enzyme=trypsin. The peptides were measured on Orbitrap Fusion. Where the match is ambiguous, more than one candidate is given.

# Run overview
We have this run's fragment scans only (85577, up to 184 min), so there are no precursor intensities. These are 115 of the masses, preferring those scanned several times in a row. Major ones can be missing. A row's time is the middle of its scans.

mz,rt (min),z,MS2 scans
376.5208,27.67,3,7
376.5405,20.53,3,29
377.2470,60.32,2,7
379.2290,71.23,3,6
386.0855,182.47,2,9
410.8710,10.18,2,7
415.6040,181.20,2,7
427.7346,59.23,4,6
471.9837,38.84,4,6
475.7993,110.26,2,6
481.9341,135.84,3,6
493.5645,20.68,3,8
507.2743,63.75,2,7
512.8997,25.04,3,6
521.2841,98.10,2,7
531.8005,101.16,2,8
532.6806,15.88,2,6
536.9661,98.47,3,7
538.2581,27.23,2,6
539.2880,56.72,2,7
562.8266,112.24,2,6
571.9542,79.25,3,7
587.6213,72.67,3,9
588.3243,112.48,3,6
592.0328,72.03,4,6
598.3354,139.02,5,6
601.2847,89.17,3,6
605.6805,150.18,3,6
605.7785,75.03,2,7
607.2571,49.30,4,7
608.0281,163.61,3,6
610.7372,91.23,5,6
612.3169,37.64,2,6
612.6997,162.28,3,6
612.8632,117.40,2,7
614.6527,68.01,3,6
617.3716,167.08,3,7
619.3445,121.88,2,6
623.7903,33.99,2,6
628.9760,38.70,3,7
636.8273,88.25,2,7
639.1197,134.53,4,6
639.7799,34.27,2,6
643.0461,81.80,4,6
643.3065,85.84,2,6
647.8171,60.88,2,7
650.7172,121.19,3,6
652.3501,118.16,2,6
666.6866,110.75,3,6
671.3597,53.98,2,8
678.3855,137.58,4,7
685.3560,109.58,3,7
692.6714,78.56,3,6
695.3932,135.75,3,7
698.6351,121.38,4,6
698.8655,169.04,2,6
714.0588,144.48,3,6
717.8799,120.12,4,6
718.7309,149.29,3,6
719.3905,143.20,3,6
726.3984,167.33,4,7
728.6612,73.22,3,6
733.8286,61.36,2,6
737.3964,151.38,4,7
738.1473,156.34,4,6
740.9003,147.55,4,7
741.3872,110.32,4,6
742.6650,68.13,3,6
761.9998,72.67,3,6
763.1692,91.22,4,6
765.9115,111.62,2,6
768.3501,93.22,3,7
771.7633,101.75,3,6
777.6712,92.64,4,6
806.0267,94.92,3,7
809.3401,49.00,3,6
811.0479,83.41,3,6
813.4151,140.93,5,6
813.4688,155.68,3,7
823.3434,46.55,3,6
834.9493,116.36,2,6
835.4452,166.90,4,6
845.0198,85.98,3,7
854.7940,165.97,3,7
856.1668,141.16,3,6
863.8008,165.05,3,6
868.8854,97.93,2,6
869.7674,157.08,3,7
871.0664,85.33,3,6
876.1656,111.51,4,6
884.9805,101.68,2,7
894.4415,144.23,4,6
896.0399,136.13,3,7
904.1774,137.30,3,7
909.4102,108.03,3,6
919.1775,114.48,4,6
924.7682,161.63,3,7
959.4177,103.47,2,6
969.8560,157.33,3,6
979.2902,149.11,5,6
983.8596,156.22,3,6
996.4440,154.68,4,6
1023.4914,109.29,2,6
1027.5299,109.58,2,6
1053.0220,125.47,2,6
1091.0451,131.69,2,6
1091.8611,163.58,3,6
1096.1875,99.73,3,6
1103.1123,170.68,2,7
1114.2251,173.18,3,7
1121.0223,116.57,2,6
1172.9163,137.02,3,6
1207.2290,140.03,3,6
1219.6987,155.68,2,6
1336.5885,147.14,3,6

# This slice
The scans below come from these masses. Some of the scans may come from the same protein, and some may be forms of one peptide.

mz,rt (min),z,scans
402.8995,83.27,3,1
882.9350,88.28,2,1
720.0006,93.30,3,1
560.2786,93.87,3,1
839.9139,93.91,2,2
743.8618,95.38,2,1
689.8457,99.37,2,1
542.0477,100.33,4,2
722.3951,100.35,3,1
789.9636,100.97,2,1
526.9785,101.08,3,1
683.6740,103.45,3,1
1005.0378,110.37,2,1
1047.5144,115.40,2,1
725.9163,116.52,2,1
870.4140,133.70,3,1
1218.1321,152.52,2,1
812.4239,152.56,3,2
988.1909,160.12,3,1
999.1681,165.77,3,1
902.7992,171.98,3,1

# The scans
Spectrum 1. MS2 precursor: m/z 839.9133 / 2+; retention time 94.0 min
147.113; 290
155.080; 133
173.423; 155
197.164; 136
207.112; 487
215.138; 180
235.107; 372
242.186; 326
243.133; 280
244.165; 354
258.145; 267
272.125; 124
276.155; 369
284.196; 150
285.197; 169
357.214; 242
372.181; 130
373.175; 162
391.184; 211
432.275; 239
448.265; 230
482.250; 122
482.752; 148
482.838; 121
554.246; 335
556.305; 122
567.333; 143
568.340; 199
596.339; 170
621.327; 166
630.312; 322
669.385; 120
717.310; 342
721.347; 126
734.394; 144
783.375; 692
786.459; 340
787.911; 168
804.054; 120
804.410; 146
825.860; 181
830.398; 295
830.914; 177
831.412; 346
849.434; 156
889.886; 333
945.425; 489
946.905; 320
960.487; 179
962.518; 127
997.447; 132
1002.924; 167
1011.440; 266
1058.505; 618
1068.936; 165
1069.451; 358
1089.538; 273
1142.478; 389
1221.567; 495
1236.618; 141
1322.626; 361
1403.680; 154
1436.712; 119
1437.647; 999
Fragment ions: y1 147.113; y2 276.155; y3 391.184; y4 554.246; y5 717.310; y6 830.398; y7 945.425; y8 1058.505; y9 1221.567; y10 1322.626; y11 1437.647; y12 2+ 783.375; b2 242.186; b3 357.214; b5 621.327; b7 849.434; b8 962.518; b11 1403.680; y2-H2O 258.145; y3-H2O 373.175; parent-H2O 2+ 830.914; parent-NH3 2+ 831.412
Call: IKDTYLDLYYDEK - 0.99

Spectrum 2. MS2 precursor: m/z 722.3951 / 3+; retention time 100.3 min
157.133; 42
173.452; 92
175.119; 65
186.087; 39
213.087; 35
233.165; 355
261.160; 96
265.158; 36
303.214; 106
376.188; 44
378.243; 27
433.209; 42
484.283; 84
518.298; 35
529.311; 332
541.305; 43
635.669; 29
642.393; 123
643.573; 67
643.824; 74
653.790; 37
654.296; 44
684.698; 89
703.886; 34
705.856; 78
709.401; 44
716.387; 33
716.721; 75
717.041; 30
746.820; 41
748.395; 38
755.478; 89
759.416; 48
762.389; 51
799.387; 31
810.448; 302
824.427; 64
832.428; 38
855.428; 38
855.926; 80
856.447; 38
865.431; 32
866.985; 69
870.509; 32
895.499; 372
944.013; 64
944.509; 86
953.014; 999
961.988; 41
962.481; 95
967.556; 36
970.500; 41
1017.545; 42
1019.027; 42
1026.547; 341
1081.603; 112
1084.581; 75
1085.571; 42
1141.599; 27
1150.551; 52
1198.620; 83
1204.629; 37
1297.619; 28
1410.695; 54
Fragment ions: y1 175.119; y2 303.214; y4 529.311; y4 2+ 265.158; y5 642.393; y6 755.478; y6 2+ 378.243; y7 870.509; y8 967.556; y8 2+ 484.283; y10 1081.603; y10 2+ 541.305; y13 2+ 703.886; y15 2+ 810.448; y16 2+ 866.985; y17 2+ 895.499; y18 2+ 953.014; y19 2+ 1026.547; y19 3+ 684.698; b2 261.160; b3 376.188; b4 433.209; b7 759.416; b10 1084.581; b11 1141.599; b12 1198.620; b14 1410.695; b14 2+ 705.856; b15 2+ 762.389; y18-H2O 2+ 944.013; y18-NH3 2+ 944.509; y19-H2O 2+ 1017.545; a2 233.165; parent-H2O 3+ 716.387; parent-NH3 3+ 716.721; int PD 213.087
Call: IFDGLGRPIDGGPDILPEKR - 0.99

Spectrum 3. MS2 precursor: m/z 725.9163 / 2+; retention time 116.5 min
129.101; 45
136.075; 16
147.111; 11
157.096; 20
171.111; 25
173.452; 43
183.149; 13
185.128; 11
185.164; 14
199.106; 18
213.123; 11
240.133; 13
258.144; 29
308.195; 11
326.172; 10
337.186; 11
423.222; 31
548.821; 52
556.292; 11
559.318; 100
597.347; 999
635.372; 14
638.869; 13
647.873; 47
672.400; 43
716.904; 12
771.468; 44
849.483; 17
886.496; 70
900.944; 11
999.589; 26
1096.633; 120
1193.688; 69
Fragment ions: y5 559.318; y6 672.400; y7 771.468; y8 886.496; y9 999.589; y10 1096.633; y10 2+ 548.821; y11 1193.688; y11 2+ 597.347; y12 2+ 647.873; b2 157.096; b3 258.144; y12-H2O 2+ 638.869; b3-H2O 240.133; b4-H2O 337.186; a2 129.101; parent-H2O 2+ 716.904; int TP-CO 171.111; int TP 199.106; int PPI 308.195; int PID 326.172; int PPID 423.222; int PPIDVL 635.372
Call: GVTPPIDVLPSLSR - 0.99

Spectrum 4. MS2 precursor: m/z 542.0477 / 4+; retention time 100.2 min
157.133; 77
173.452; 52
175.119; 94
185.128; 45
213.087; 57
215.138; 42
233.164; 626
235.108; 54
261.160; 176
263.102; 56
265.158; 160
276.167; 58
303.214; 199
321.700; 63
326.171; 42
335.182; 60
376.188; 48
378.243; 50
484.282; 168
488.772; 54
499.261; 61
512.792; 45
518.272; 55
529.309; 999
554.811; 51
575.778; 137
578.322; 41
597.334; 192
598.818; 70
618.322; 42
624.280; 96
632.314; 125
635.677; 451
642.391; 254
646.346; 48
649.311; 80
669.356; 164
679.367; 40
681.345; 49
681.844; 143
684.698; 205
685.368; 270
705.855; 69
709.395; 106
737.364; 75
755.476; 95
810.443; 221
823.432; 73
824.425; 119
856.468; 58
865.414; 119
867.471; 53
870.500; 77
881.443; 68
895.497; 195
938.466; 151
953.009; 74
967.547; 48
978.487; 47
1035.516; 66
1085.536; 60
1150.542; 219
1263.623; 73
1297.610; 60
The same neutral mass as scan 2, at another charge and at about the same time. Shared peaks include that scan's y6 2+, y7, y8, y8 2+, y15 2+, y17 2+, y18 2+ and y19 3+.
Fragment ions: y1 175.119; y2 303.214; y4 529.309; y4 2+ 265.158; y5 642.391; y5 2+ 321.700; y6 755.476; y6 2+ 378.243; y7 870.500; y8 967.547; y8 2+ 484.282; y9 2+ 512.792; y11 2+ 598.818; y15 2+ 810.443; y16 3+ 578.322; y17 2+ 895.497; y17 3+ 597.334; y18 2+ 953.009; y18 3+ 635.677; y19 3+ 684.698; b2 261.160; b3 376.188; b8 856.468; b14 2+ 705.855; b17 2+ 867.471; y12-H2O 2+ 646.346; a2 233.164; int PD 213.087; int FD-CO 235.108; int FD 263.102; int PID 326.171
Call: IFDGLGRPIDGGPDILPEKR - 0.99

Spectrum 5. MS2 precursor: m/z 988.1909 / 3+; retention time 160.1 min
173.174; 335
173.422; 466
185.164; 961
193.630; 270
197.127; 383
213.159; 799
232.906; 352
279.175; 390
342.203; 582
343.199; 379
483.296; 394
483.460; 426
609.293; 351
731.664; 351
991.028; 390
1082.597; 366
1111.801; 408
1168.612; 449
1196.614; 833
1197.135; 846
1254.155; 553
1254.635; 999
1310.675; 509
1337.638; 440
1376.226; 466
Fragment ions: y20 2+ 1082.597; y23 2+ 1196.614; y24 2+ 1254.155; y25 2+ 1310.675; b2 213.159; b3 342.203; a2 185.164
Call: VLEIDGGNALVQLFESSTGINLDSSKVR as its M+1 isotope - 0.55

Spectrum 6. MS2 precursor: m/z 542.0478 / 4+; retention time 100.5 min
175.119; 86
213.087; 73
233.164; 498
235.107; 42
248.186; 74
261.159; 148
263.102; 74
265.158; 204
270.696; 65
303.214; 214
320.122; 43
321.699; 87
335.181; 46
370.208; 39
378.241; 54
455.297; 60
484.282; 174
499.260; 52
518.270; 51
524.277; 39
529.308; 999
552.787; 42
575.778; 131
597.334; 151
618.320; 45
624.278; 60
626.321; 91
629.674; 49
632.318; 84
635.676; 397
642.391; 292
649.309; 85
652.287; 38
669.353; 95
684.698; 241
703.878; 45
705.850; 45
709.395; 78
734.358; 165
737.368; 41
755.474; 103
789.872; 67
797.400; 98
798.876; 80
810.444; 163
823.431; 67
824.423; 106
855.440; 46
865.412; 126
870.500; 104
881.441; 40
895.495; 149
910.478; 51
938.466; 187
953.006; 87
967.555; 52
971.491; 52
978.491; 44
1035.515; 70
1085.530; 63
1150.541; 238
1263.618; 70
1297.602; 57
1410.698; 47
Same precursor as scan 4 and at about the same time. Recurring here: that scan's y8, y8 2+, y15 2+, y17 2+, y17 3+, y18 2+, y18 3+ and y19 3+.
Fragment ions: y1 175.119; y2 303.214; y4 529.308; y4 2+ 265.158; y5 642.391; y5 2+ 321.699; y6 755.474; y6 2+ 378.241; y7 870.500; y8 967.555; y8 2+ 484.282; y13 2+ 703.878; y15 2+ 810.444; y17 2+ 895.495; y17 3+ 597.334; y18 2+ 953.006; y18 3+ 635.676; y19 3+ 684.698; b2 261.159; b14 1410.698; b14 2+ 705.850; a2 233.164; int PD 213.087; int FD-CO 235.107; int FD 263.102; int FDG 320.122
Call: IFDGLGRPIDGGPDILPEKR - 0.99

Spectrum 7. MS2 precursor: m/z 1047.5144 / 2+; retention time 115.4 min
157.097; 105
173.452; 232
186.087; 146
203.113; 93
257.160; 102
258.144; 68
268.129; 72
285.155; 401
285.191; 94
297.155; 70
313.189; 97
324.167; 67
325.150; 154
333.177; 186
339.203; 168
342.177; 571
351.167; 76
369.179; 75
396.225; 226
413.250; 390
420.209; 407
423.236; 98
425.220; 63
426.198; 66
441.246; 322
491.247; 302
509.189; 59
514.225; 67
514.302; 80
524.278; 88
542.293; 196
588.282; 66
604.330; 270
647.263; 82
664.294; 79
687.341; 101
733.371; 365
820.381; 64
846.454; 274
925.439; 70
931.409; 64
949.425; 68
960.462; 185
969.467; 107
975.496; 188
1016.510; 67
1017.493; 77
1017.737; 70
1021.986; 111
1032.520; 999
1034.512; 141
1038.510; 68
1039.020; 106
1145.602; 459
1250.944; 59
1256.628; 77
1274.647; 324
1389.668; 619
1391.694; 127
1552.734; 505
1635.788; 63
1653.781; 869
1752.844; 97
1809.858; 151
Fragment ions: y3 333.177; y4 420.209; y5 491.247; y6 604.330; y7 733.371; y8 846.454; y9 975.496; y10 1032.520; y11 1145.602; y12 1274.647; y13 1389.668; y14 1552.734; y15 1653.781; y16 1752.844; y17 1809.858; y18 2+ 969.467; b2 157.097; b3 285.155; b4 342.177; b5 441.246; b6 542.293; b8 820.381; b9 949.425; y2-H2O 258.144; y12-H2O 1256.628; y18-H2O 2+ 960.462; b3-NH3 268.129; b4-H2O 324.167; b4-NH3 325.150; b5-H2O 423.236; b6-H2O 524.278; b7-H2O 687.341; b9-H2O 931.409; a3 257.160; a5 413.250; parent-H2O 2+ 1038.510; int QG 186.087; int TYDE 509.189; parent-H2O 2+ M+1 1039.020
Call: GVQGVTYDELGEIELASGEK - 0.99

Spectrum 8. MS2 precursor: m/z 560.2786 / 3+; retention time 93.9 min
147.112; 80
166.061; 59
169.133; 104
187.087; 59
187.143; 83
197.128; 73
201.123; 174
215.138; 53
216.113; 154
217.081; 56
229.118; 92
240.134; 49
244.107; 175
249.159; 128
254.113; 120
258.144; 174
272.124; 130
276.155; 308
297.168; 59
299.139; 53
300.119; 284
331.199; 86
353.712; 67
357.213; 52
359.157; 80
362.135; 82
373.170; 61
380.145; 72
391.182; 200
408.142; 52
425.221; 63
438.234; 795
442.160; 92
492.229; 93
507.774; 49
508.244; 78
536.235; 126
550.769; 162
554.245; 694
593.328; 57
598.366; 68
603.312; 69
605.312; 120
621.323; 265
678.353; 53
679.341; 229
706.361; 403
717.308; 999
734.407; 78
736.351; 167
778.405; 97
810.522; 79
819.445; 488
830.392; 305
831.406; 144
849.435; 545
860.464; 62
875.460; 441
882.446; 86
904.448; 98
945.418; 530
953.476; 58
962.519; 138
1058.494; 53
Same neutral mass as scan 1, at another charge and at about the same time. Shared peaks include scan 1's y1, y2, y3, y4, y5, y6, y7 and y8.
Fragment ions: y1 147.112; y2 276.155; y3 391.182; y4 554.245; y5 717.308; y5 2+ 359.157; y6 830.392; y7 945.418; y8 1058.494; b3 357.213; b5 621.323; b6 734.407; b7 849.435; b7 2+ 425.221; b8 962.519; y2-H2O 258.144; y3-H2O 373.170; y3-H2O 2+ 187.087; y4-H2O 536.235; b5-H2O 603.312; a5 593.328; int LD-CO 201.123; int DT 217.081; int LD 229.118; int DTY-H2O 362.135; int DTY 380.145; int YDE 408.142; int YYD 442.160
Call: IKDTYLDLYYDEK - 0.99

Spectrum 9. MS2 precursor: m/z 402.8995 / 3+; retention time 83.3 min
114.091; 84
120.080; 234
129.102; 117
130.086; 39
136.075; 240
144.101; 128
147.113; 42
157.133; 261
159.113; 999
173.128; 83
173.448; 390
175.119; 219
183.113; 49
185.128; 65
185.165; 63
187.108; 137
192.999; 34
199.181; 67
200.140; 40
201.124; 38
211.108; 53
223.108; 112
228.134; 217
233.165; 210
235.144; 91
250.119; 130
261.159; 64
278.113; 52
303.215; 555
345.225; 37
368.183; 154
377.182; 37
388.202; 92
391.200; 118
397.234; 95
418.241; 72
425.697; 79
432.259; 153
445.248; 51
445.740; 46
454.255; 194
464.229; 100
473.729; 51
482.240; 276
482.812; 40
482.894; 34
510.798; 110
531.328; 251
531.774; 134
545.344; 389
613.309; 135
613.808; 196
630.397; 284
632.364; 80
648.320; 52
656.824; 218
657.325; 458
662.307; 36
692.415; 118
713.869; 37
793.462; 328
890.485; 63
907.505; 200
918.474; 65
Fragment ions: y1 175.119; y2 303.215; y3 418.241; y4 531.328; y5 630.397; y6 793.462; y6 2+ 397.234; y7 907.505; y7 2+ 454.255; y8 2+ 510.798; b2 187.108; y7-NH3 890.485; y7-H2O 2+ 445.248; y7-NH3 2+ 445.740; a2 159.113; int IN-CO 200.140; int IN 228.134; int NY-CO 250.119; int NY 278.113; int NYV 377.182; int INY 391.200; Imm-Y 136.075
Call: SVINYVLDKR - 0.99
Looks chimeric with: LFLSAVR [z=2] - b2 261.159; y3 345.225; y4 432.259; y5 545.344; y6 692.415

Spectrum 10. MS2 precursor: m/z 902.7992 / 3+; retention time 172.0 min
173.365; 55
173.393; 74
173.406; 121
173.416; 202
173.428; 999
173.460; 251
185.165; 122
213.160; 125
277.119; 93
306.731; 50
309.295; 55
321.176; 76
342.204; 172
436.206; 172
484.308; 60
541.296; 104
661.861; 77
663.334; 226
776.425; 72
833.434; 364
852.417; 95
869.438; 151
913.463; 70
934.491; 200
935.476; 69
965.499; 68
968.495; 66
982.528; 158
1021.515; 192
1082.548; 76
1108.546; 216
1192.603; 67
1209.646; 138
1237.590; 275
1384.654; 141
Fragment ions: y3 321.176; y4 436.206; y6 663.334; y7 776.425; y8 833.434; y9 934.491; y10 1021.515; y11 1108.546; y12 1237.590; y13 1384.654; b2 213.160; b3 342.204; b9 869.438; b10 982.528; b12 1209.646; b9-NH3 852.417; b10-NH3 965.499; b12-NH3 1192.603; a2 185.165; int FE 277.119
Call: VLEIDGGNALVQLFESSTGINLDSSK - 0.99

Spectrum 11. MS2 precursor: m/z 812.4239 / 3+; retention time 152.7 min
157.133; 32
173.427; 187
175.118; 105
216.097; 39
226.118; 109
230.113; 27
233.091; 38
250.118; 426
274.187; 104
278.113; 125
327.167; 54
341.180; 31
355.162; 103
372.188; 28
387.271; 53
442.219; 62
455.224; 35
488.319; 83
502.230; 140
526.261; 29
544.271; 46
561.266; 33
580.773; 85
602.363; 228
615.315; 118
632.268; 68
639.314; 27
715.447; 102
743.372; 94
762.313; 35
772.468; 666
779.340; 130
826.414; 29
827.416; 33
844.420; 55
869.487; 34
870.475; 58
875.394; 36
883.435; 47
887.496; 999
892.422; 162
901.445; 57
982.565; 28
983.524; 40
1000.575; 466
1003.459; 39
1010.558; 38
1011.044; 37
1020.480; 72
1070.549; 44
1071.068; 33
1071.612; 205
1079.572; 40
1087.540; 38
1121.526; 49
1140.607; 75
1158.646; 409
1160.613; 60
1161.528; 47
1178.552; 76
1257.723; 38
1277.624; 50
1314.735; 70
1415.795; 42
Fragment ions: y1 175.118; y2 274.187; y3 387.271; y4 488.319; y5 602.363; y6 715.447; y7 772.468; y8 887.496; y9 1000.575; y10 1071.612; y11 1158.646; y12 1257.723; y13 1314.735; y14 1415.795; y20 2+ 1079.572; b2 278.113; b5 632.268; b6 779.340; b7 892.422; b8 1020.480; b9 1121.526; b10 1178.552; b11 1277.624; y8-H2O 869.487; y8-NH3 870.475; y9-H2O 982.565; y20-NH3 2+ 1071.068; b6-NH3 762.313; b7-NH3 875.394; b8-NH3 1003.459; b10-NH3 1161.528; a2 250.118; int NT 216.097; int PQ 226.118; int QT 230.113; int PQE 355.162; int PQEF 502.230; int PQEFI 615.315; int PQEFIQ 743.372
Call: NYPQEFIQTGVSAIDGLNTLVR - 0.99

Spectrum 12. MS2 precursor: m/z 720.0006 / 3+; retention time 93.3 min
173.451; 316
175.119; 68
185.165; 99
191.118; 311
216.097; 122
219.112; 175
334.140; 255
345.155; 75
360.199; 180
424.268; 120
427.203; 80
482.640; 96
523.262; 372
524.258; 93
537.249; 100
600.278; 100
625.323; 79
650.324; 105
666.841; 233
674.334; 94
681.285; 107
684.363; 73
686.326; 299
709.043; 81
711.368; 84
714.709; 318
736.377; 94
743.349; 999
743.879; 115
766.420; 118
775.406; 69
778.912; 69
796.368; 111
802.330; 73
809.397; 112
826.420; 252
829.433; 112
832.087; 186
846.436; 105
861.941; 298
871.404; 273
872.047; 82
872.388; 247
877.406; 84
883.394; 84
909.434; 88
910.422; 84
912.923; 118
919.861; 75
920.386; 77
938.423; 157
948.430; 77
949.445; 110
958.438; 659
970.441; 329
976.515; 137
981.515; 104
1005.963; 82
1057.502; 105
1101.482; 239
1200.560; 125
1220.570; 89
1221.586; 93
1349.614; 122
Fragment ions: y1 175.119; y3 360.199; y4 523.262; y5 686.326; y6 743.349; y7 871.404; y8 958.438; y9 1057.502; y10 1220.570; y11 1349.614; y14 2+ 877.406; y15 2+ 912.923; y16 2+ 970.441; y17 2+ 1005.963; b2 219.112; b3 334.140; b6 681.285; b7 809.397; b8 938.423; b9 1101.482; b10 1200.560; a2 191.118; int SQ 216.097
Call: FADAFEKEYVSQGYYANR - 0.99

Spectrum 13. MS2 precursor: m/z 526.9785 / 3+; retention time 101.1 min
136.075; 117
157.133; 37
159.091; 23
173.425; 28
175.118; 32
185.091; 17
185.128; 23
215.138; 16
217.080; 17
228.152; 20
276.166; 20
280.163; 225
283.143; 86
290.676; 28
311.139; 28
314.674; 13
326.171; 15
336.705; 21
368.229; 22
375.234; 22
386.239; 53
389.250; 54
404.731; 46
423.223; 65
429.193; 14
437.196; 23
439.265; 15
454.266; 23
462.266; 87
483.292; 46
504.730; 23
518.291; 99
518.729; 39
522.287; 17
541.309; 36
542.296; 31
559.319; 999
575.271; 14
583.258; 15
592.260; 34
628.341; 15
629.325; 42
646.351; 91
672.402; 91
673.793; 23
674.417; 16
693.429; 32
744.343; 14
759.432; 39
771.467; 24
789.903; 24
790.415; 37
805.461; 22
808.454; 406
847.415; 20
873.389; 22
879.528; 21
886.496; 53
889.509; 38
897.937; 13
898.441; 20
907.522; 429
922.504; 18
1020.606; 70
Against scan 3, the neutral mass is about 128.10 Da heavier. Shared peaks include scan 3's y5, y6, y7 and y8. Moved by the same mass: scan 3's b3 to 386.239 (b4 here).
Fragment ions: y1 175.118; y3 375.234; y4 462.266; y5 559.319; y5 2+ 280.163; y6 672.402; y6 2+ 336.705; y7 771.467; y8 886.496; b4 386.239; b5 483.292; b6 2+ 290.676; b7 693.429; b8 808.454; b8 2+ 404.731; b9 907.522; b9 2+ 454.266; b10 1020.606; y5-H2O 541.309; y5-NH3 542.296; b4-H2O 368.229; b9-H2O 889.509; a9 879.528; int PS 185.091; int PID 326.171; int PPID 423.223; int PPIDV 522.287
Call: KGVTPPIDVLPSLSR - 0.99

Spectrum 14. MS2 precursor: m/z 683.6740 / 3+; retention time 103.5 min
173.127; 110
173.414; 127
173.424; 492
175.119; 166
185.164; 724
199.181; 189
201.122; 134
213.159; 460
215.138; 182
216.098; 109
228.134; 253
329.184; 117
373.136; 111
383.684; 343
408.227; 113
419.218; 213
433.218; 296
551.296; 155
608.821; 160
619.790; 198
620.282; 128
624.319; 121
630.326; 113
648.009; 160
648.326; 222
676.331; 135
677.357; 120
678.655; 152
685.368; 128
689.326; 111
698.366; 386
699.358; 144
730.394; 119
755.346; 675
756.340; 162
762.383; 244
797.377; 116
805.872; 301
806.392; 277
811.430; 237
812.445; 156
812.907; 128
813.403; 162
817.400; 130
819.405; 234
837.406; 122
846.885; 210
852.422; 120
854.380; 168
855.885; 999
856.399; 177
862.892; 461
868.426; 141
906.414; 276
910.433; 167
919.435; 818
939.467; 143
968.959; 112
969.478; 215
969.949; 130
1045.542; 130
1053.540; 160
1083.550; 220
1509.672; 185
Fragment ions: y1 175.119; y5 551.296; y6 698.366; y9 1053.540; y12 2+ 699.358; b7 2+ 383.684; b8 2+ 433.218; b11 2+ 619.790; b12 2+ 676.331
Call: TRADHANVMNQLFAAYAR - 0.90

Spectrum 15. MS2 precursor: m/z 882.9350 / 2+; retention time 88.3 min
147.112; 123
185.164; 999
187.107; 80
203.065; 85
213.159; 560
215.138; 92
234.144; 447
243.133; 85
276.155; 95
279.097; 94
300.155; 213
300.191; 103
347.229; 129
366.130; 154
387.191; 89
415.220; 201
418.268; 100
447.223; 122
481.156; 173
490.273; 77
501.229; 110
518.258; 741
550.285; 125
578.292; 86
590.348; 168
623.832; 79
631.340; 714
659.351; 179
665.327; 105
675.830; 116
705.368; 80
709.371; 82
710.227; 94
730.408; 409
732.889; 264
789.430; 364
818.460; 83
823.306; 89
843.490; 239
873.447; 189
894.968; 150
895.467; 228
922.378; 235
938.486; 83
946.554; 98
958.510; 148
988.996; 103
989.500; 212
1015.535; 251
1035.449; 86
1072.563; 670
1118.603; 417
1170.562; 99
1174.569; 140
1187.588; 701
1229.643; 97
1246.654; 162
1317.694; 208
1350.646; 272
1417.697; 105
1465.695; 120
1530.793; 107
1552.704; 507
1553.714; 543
Fragment ions: y1 147.112; y2 276.155; y4 518.258; y5 631.340; y6 730.408; y7 843.490; y8 958.510; y9 1015.535; y10 1072.563; y11 1187.588; y12 1350.646; y12 2+ 675.830; y13 1465.695; y14 1552.704; b2 213.159; b3 300.191; b4 415.220; b9 922.378; b10 1035.449; y3-NH3 387.191; y4-NH3 501.229; y11-NH3 1170.562; a2 185.164; int VS 187.107; int SD 203.065; int DY 279.097; int SDY 366.130; int SDYD 481.156; y14 M+1 1553.714
Call: IVSDYDGGDIVLNQEK - 0.99
Looks chimeric with: ADIFAQGDKIDATAISK [z=2] - y2 234.144; b3 300.155; y3 347.229; y4 418.268; b4 447.223; y6 590.348; y8 818.460; y9 946.554; y11 1118.603; b11 1174.569; y12 1246.654; y13 1317.694; b14 1417.697

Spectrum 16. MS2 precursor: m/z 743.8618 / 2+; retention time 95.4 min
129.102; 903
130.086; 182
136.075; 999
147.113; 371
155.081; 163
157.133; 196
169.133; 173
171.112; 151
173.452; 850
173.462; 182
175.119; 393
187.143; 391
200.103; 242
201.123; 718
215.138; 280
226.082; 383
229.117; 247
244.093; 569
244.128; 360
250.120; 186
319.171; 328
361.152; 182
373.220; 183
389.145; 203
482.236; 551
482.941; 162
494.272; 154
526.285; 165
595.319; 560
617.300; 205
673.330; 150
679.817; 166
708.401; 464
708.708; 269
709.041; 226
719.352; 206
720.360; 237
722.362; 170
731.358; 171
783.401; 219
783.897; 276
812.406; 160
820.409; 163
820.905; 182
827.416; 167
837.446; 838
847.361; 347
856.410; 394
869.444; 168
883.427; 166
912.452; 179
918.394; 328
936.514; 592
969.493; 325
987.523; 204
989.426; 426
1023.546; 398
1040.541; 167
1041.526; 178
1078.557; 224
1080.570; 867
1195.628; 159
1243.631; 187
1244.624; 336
Fragment ions: y1 175.119; y3 319.171; y4 482.236; y5 595.319; y6 708.401; y7 837.446; y8 936.514; y9 1023.546; y10 1080.570; y11 1243.631; b2 244.093; b2-H2O 226.082; b3-H2O 389.145; int GSV 244.128; Imm-Y 136.075
Call: ENYGSVEILYGSR - 0.99

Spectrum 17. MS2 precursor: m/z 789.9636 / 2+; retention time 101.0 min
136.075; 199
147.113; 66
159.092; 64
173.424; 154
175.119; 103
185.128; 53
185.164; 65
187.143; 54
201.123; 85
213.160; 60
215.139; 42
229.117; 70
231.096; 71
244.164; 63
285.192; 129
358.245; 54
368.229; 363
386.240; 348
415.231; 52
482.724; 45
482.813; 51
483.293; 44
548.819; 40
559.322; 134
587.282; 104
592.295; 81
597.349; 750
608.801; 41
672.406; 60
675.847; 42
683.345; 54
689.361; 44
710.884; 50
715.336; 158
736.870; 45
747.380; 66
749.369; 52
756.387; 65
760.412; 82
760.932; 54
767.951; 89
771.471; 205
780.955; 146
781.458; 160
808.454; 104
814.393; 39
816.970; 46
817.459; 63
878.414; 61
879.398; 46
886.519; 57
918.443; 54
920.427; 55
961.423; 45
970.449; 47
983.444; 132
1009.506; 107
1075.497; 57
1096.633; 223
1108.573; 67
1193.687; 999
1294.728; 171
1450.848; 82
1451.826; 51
The same neutral mass as scan 13, at another charge and at about the same time. The peaks in common include that scan's b4, b5, b8, y1, y5, y6 and y7.
Fragment ions: y1 175.119; y5 559.322; y6 672.406; y7 771.471; y10 1096.633; y10 2+ 548.819; y11 1193.687; y11 2+ 597.349; y12 1294.728; b3 285.192; b4 386.240; b5 483.293; b8 808.454; b4-H2O 368.229; a4 358.245; parent-H2O 2+ 780.955; parent-NH3 2+ 781.458; int VL-CO 185.164; int VT 201.123; int VL 213.160; int ID 229.117
Call: KGVTPPIDVLPSLSR - 0.99

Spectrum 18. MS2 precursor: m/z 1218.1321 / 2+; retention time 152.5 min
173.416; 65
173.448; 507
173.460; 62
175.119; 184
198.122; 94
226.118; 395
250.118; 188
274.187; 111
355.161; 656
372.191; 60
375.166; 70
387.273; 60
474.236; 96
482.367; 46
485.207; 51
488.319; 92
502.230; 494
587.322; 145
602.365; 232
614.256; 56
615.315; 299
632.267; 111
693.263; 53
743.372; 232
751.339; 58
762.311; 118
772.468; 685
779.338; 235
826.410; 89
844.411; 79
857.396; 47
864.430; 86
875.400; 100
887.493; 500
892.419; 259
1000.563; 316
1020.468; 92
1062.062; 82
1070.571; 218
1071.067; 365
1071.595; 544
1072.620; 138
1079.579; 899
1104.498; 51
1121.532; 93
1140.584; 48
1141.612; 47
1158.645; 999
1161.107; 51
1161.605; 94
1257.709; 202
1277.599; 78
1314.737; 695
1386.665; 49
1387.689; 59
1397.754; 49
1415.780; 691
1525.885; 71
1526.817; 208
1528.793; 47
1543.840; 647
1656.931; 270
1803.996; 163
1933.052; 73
The same neutral mass as scan 11, at another charge and at about the same time. The peaks in common include scan 11's y5, y7, y8, y11, y12, y13, y14 and y20 2+.
Fragment ions: y1 175.119; y2 274.187; y3 387.273; y4 488.319; y5 602.365; y7 772.468; y8 887.493; y11 1158.645; y12 1257.709; y13 1314.737; y14 1415.780; y15 1543.840; y16 1656.931; y17 1803.996; y18 1933.052; y20 2+ 1079.579; y21 2+ 1161.107; b3 375.166; b5 632.267; b6 779.338; b7 892.419; b8 1020.468; b9 1121.532; y11-NH3 1141.612; y15-NH3 1526.817; y20-H2O 2+ 1070.571; y20-NH3 2+ 1071.067; b5-H2O 614.256; b6-NH3 762.311; b7-NH3 875.400; b9-NH3 1104.498; a2 250.118; a6 751.339; a7 864.430; int PQ-CO 198.122; int PQ 226.118; int PQE 355.161; int PQEF 502.230; int PQEFI 615.315; int PQEFIQ 743.372; y21 2+ M+1 1161.605
Call: NYPQEFIQTGVSAIDGLNTLVR - 0.99

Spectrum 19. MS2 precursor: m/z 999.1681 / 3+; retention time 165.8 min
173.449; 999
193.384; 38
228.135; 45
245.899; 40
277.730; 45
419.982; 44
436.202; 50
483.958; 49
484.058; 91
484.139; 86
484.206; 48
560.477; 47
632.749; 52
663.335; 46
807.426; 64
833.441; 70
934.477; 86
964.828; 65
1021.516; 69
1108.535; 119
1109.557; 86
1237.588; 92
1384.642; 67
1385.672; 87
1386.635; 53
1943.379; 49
Against scan 10, the neutral mass is about 289.11 Da heavier. Recurring here: scan 10's y4, y6, y8, y9, y10, y11, y12 and y13.
Fragment ions: y4 436.202; y6 663.335; y8 833.441; y9 934.477; y10 1021.516; y11 1108.535; y12 1237.588; y13 1384.642
Call: C[+58.0055]KVLEIDGGNALVQLFESSTGINLDSSK - 0.90

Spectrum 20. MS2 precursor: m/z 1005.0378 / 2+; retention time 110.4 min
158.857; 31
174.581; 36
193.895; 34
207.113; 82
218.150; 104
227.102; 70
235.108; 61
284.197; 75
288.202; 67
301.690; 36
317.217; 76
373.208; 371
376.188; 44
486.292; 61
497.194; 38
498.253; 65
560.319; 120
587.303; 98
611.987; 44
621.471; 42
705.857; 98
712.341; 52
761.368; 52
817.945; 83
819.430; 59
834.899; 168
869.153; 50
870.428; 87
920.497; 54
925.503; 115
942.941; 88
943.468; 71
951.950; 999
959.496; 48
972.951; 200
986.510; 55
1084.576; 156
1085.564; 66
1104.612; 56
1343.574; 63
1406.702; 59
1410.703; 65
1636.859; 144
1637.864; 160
Compared with scan 4, the neutral mass is about 156.10 Da lighter. The peaks in common include that scan's b3 and b14 2+. Moved by the same mass: scan 4's y4 to 373.208 (y3 here), y5 to 486.292 (y4 here).
Fragment ions: y3 373.208; y4 486.292; y9 925.503; b3 376.188; b10 1084.576; b14 1410.703; b14 2+ 705.857; b16 1636.859; b16 M+1 1637.864
Call: IFDGLGRPIDGGPDILPEK - 0.90

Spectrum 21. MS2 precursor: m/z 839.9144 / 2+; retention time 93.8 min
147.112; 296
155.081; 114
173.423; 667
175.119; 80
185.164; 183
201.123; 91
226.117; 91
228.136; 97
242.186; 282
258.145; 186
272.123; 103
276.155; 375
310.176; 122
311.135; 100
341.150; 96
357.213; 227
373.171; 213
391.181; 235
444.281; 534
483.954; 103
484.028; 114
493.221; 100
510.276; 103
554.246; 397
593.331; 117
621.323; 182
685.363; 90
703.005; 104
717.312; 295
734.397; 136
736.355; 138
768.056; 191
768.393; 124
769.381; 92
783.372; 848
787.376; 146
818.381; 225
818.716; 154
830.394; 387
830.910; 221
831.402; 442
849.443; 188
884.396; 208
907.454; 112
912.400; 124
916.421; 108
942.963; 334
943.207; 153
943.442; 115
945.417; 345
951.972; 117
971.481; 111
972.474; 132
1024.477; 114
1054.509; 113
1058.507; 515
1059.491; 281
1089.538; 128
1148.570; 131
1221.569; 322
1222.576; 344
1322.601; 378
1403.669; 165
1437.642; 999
Same neutral mass as scan 8, in a different charge state and at about the same time. The peaks in common include scan 8's y1, y2, y3, y4, y5, y6, y7 and y8.
Fragment ions: y1 147.112; y2 276.155; y3 391.181; y4 554.246; y5 717.312; y6 830.394; y7 945.417; y8 1058.507; y9 1221.569; y10 1322.601; y11 1437.642; y12 2+ 783.372; b2 242.186; b3 357.213; b5 621.323; b6 734.397; b7 849.443; b11 1403.669; y2-H2O 258.145; y3-H2O 373.171; a5 593.331; parent-H2O 2+ 830.910; parent-NH3 2+ 831.402; y9 M+1 1222.576
Call: IKDTYLDLYYDEK - 0.99

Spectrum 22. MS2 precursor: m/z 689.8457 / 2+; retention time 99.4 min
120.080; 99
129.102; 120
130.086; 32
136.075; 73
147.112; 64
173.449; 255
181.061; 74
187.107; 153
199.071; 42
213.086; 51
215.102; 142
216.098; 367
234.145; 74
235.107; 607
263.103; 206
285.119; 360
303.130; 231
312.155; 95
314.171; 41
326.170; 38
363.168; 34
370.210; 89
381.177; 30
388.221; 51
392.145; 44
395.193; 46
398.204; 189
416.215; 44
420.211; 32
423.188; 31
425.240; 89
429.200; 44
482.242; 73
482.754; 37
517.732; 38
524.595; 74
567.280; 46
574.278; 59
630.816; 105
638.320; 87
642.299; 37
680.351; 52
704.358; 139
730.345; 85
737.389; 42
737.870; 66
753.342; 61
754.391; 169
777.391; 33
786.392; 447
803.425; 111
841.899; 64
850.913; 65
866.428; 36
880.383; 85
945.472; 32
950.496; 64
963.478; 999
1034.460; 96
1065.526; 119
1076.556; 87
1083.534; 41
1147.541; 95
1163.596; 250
Fragment ions: y1 147.112; y2 234.145; y4 420.211; y5 567.280; y6 638.320; y7 753.342; y8 866.428; y9 963.478; y9 2+ 482.242; y10 1076.556; y11 1163.596; b2 216.098; b3 303.130; b4 416.215; y1-H2O 129.102; y1-NH3 130.086; y9-H2O 945.472; b2-NH3 199.071; b3-H2O 285.119; b4-H2O 398.204; a4 388.221; int PLD 326.170; Imm-F 120.080
Call: SQSLPLDAFADSK - 0.99

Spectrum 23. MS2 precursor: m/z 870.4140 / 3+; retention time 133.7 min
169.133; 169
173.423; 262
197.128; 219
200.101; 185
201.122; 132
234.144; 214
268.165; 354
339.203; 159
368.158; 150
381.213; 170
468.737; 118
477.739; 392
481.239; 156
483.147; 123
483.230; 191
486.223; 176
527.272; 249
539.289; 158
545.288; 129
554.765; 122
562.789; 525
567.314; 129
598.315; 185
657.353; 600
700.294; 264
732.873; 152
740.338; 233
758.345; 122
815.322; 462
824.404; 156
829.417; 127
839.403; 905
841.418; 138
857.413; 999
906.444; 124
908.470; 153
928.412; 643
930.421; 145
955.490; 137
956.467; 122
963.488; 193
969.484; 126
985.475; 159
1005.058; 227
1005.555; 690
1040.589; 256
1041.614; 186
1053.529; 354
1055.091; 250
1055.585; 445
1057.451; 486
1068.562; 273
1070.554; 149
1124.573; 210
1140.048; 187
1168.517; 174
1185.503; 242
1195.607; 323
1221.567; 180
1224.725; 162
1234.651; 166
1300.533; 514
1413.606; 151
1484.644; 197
Fragment ions: y2 234.144; y3 381.213; y5 539.289; y6 700.294; y7 815.322; y8 928.412; y9 1057.451; y10 1185.503; y11 1300.533; y12 1413.606; y13 1484.644; b7 758.345; b8 857.413; b9 2+ 477.739; b10 1053.529; b10 2+ 527.272; b11 1124.573; b11 2+ 562.789; b12 1195.607; b12 2+ 598.315; b7-H2O 740.338; b8-H2O 839.403; b9-H2O 2+ 468.737; a8 829.417; int VP-CO 169.133; int VP 197.128; int TV 201.122; int PVA 268.165; int PVAA 339.203; int PVAALD 567.314
Call: DGVHTFTVPVAALDQEIDC[+58.0055]SAFSK as its M+1 isotope - 0.90

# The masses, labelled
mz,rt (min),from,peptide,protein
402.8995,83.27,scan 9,SVINYVLDKR,Oxidoreductase NAD-binding domain protein (C0CW68)
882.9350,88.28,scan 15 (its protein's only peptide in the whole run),IVSDYDGGDIVLNQEK,Peptidase T (A0ABV2FXT6) (rests on one peptide)
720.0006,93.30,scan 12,FADAFEKEYVSQGYYANR,atpB
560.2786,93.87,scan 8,IKDTYLDLYYDEK,atpB
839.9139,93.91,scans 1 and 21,IKDTYLDLYYDEK,atpB
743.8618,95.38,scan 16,ENYGSVEILYGSR,Oxidoreductase NAD-binding domain protein (C0CW68)
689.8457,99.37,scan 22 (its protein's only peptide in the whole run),SQSLPLDAFADSK,Iron transporter (A0AA41K8I7) (rests on one peptide)
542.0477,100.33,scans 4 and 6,IFDGLGRPIDGGPDILPEKR,atpB
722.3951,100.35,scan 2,IFDGLGRPIDGGPDILPEKR,atpB
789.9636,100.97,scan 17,KGVTPPIDVLPSLSR,atpB
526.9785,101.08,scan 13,KGVTPPIDVLPSLSR,atpB
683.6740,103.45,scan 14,TRADHANVMNQLFAAYAR,atpB
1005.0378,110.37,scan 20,IFDGLGRPIDGGPDILPEK,atpB
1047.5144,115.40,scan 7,GVQGVTYDELGEIELASGEK,atpB
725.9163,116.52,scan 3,GVTPPIDVLPSLSR,atpB
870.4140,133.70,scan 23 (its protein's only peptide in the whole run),DGVHTFTVPVAALDQEIDC[+58.0055]SAFSK as its M+1 isotope,Iron transporter (A0AA41K8I7) (rests on one peptide)
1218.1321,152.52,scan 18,NYPQEFIQTGVSAIDGLNTLVR,atpB
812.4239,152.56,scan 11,NYPQEFIQTGVSAIDGLNTLVR,atpB
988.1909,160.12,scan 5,VLEIDGGNALVQLFESSTGINLDSSKVR as its M+1 isotope (uncertain),"atpB, if the peptide is right"
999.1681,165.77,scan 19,C[+58.0055]KVLEIDGGNALVQLFESSTGINLDSSK,atpB
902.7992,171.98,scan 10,VLEIDGGNALVQLFESSTGINLDSSK,atpB

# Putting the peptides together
- Scans 1, 2, 3, 4, 6, 7, 8, 10, 11, 12, 13, 14, 17, 18, 19, 20 and 21: 11 peptides of V-type ATP synthase beta chain (atpB, C0DAB5, [Clostridium] asparagiforme). These scans cover residues 20-39, 42-69, 89-108, 122-143, 336-350, 361-378, 404-421 and 445-457 of its 457 residues. Scan 5 may belong here too.
- Scans 9 and 16: 2 peptides of Oxidoreductase NAD-binding domain protein (CLOSTASPAR_01222, C0CW68, [Clostridium] asparagiforme). These scans cover residues 119-141 of its 267 residues.
- Scans 22 and 23: 2 peptides of Iron transporter (GPL26_20970, A0AA41K8I7, Enterocloster citroniae). These scans cover residues 167-190 and 204-216 of its 331 residues.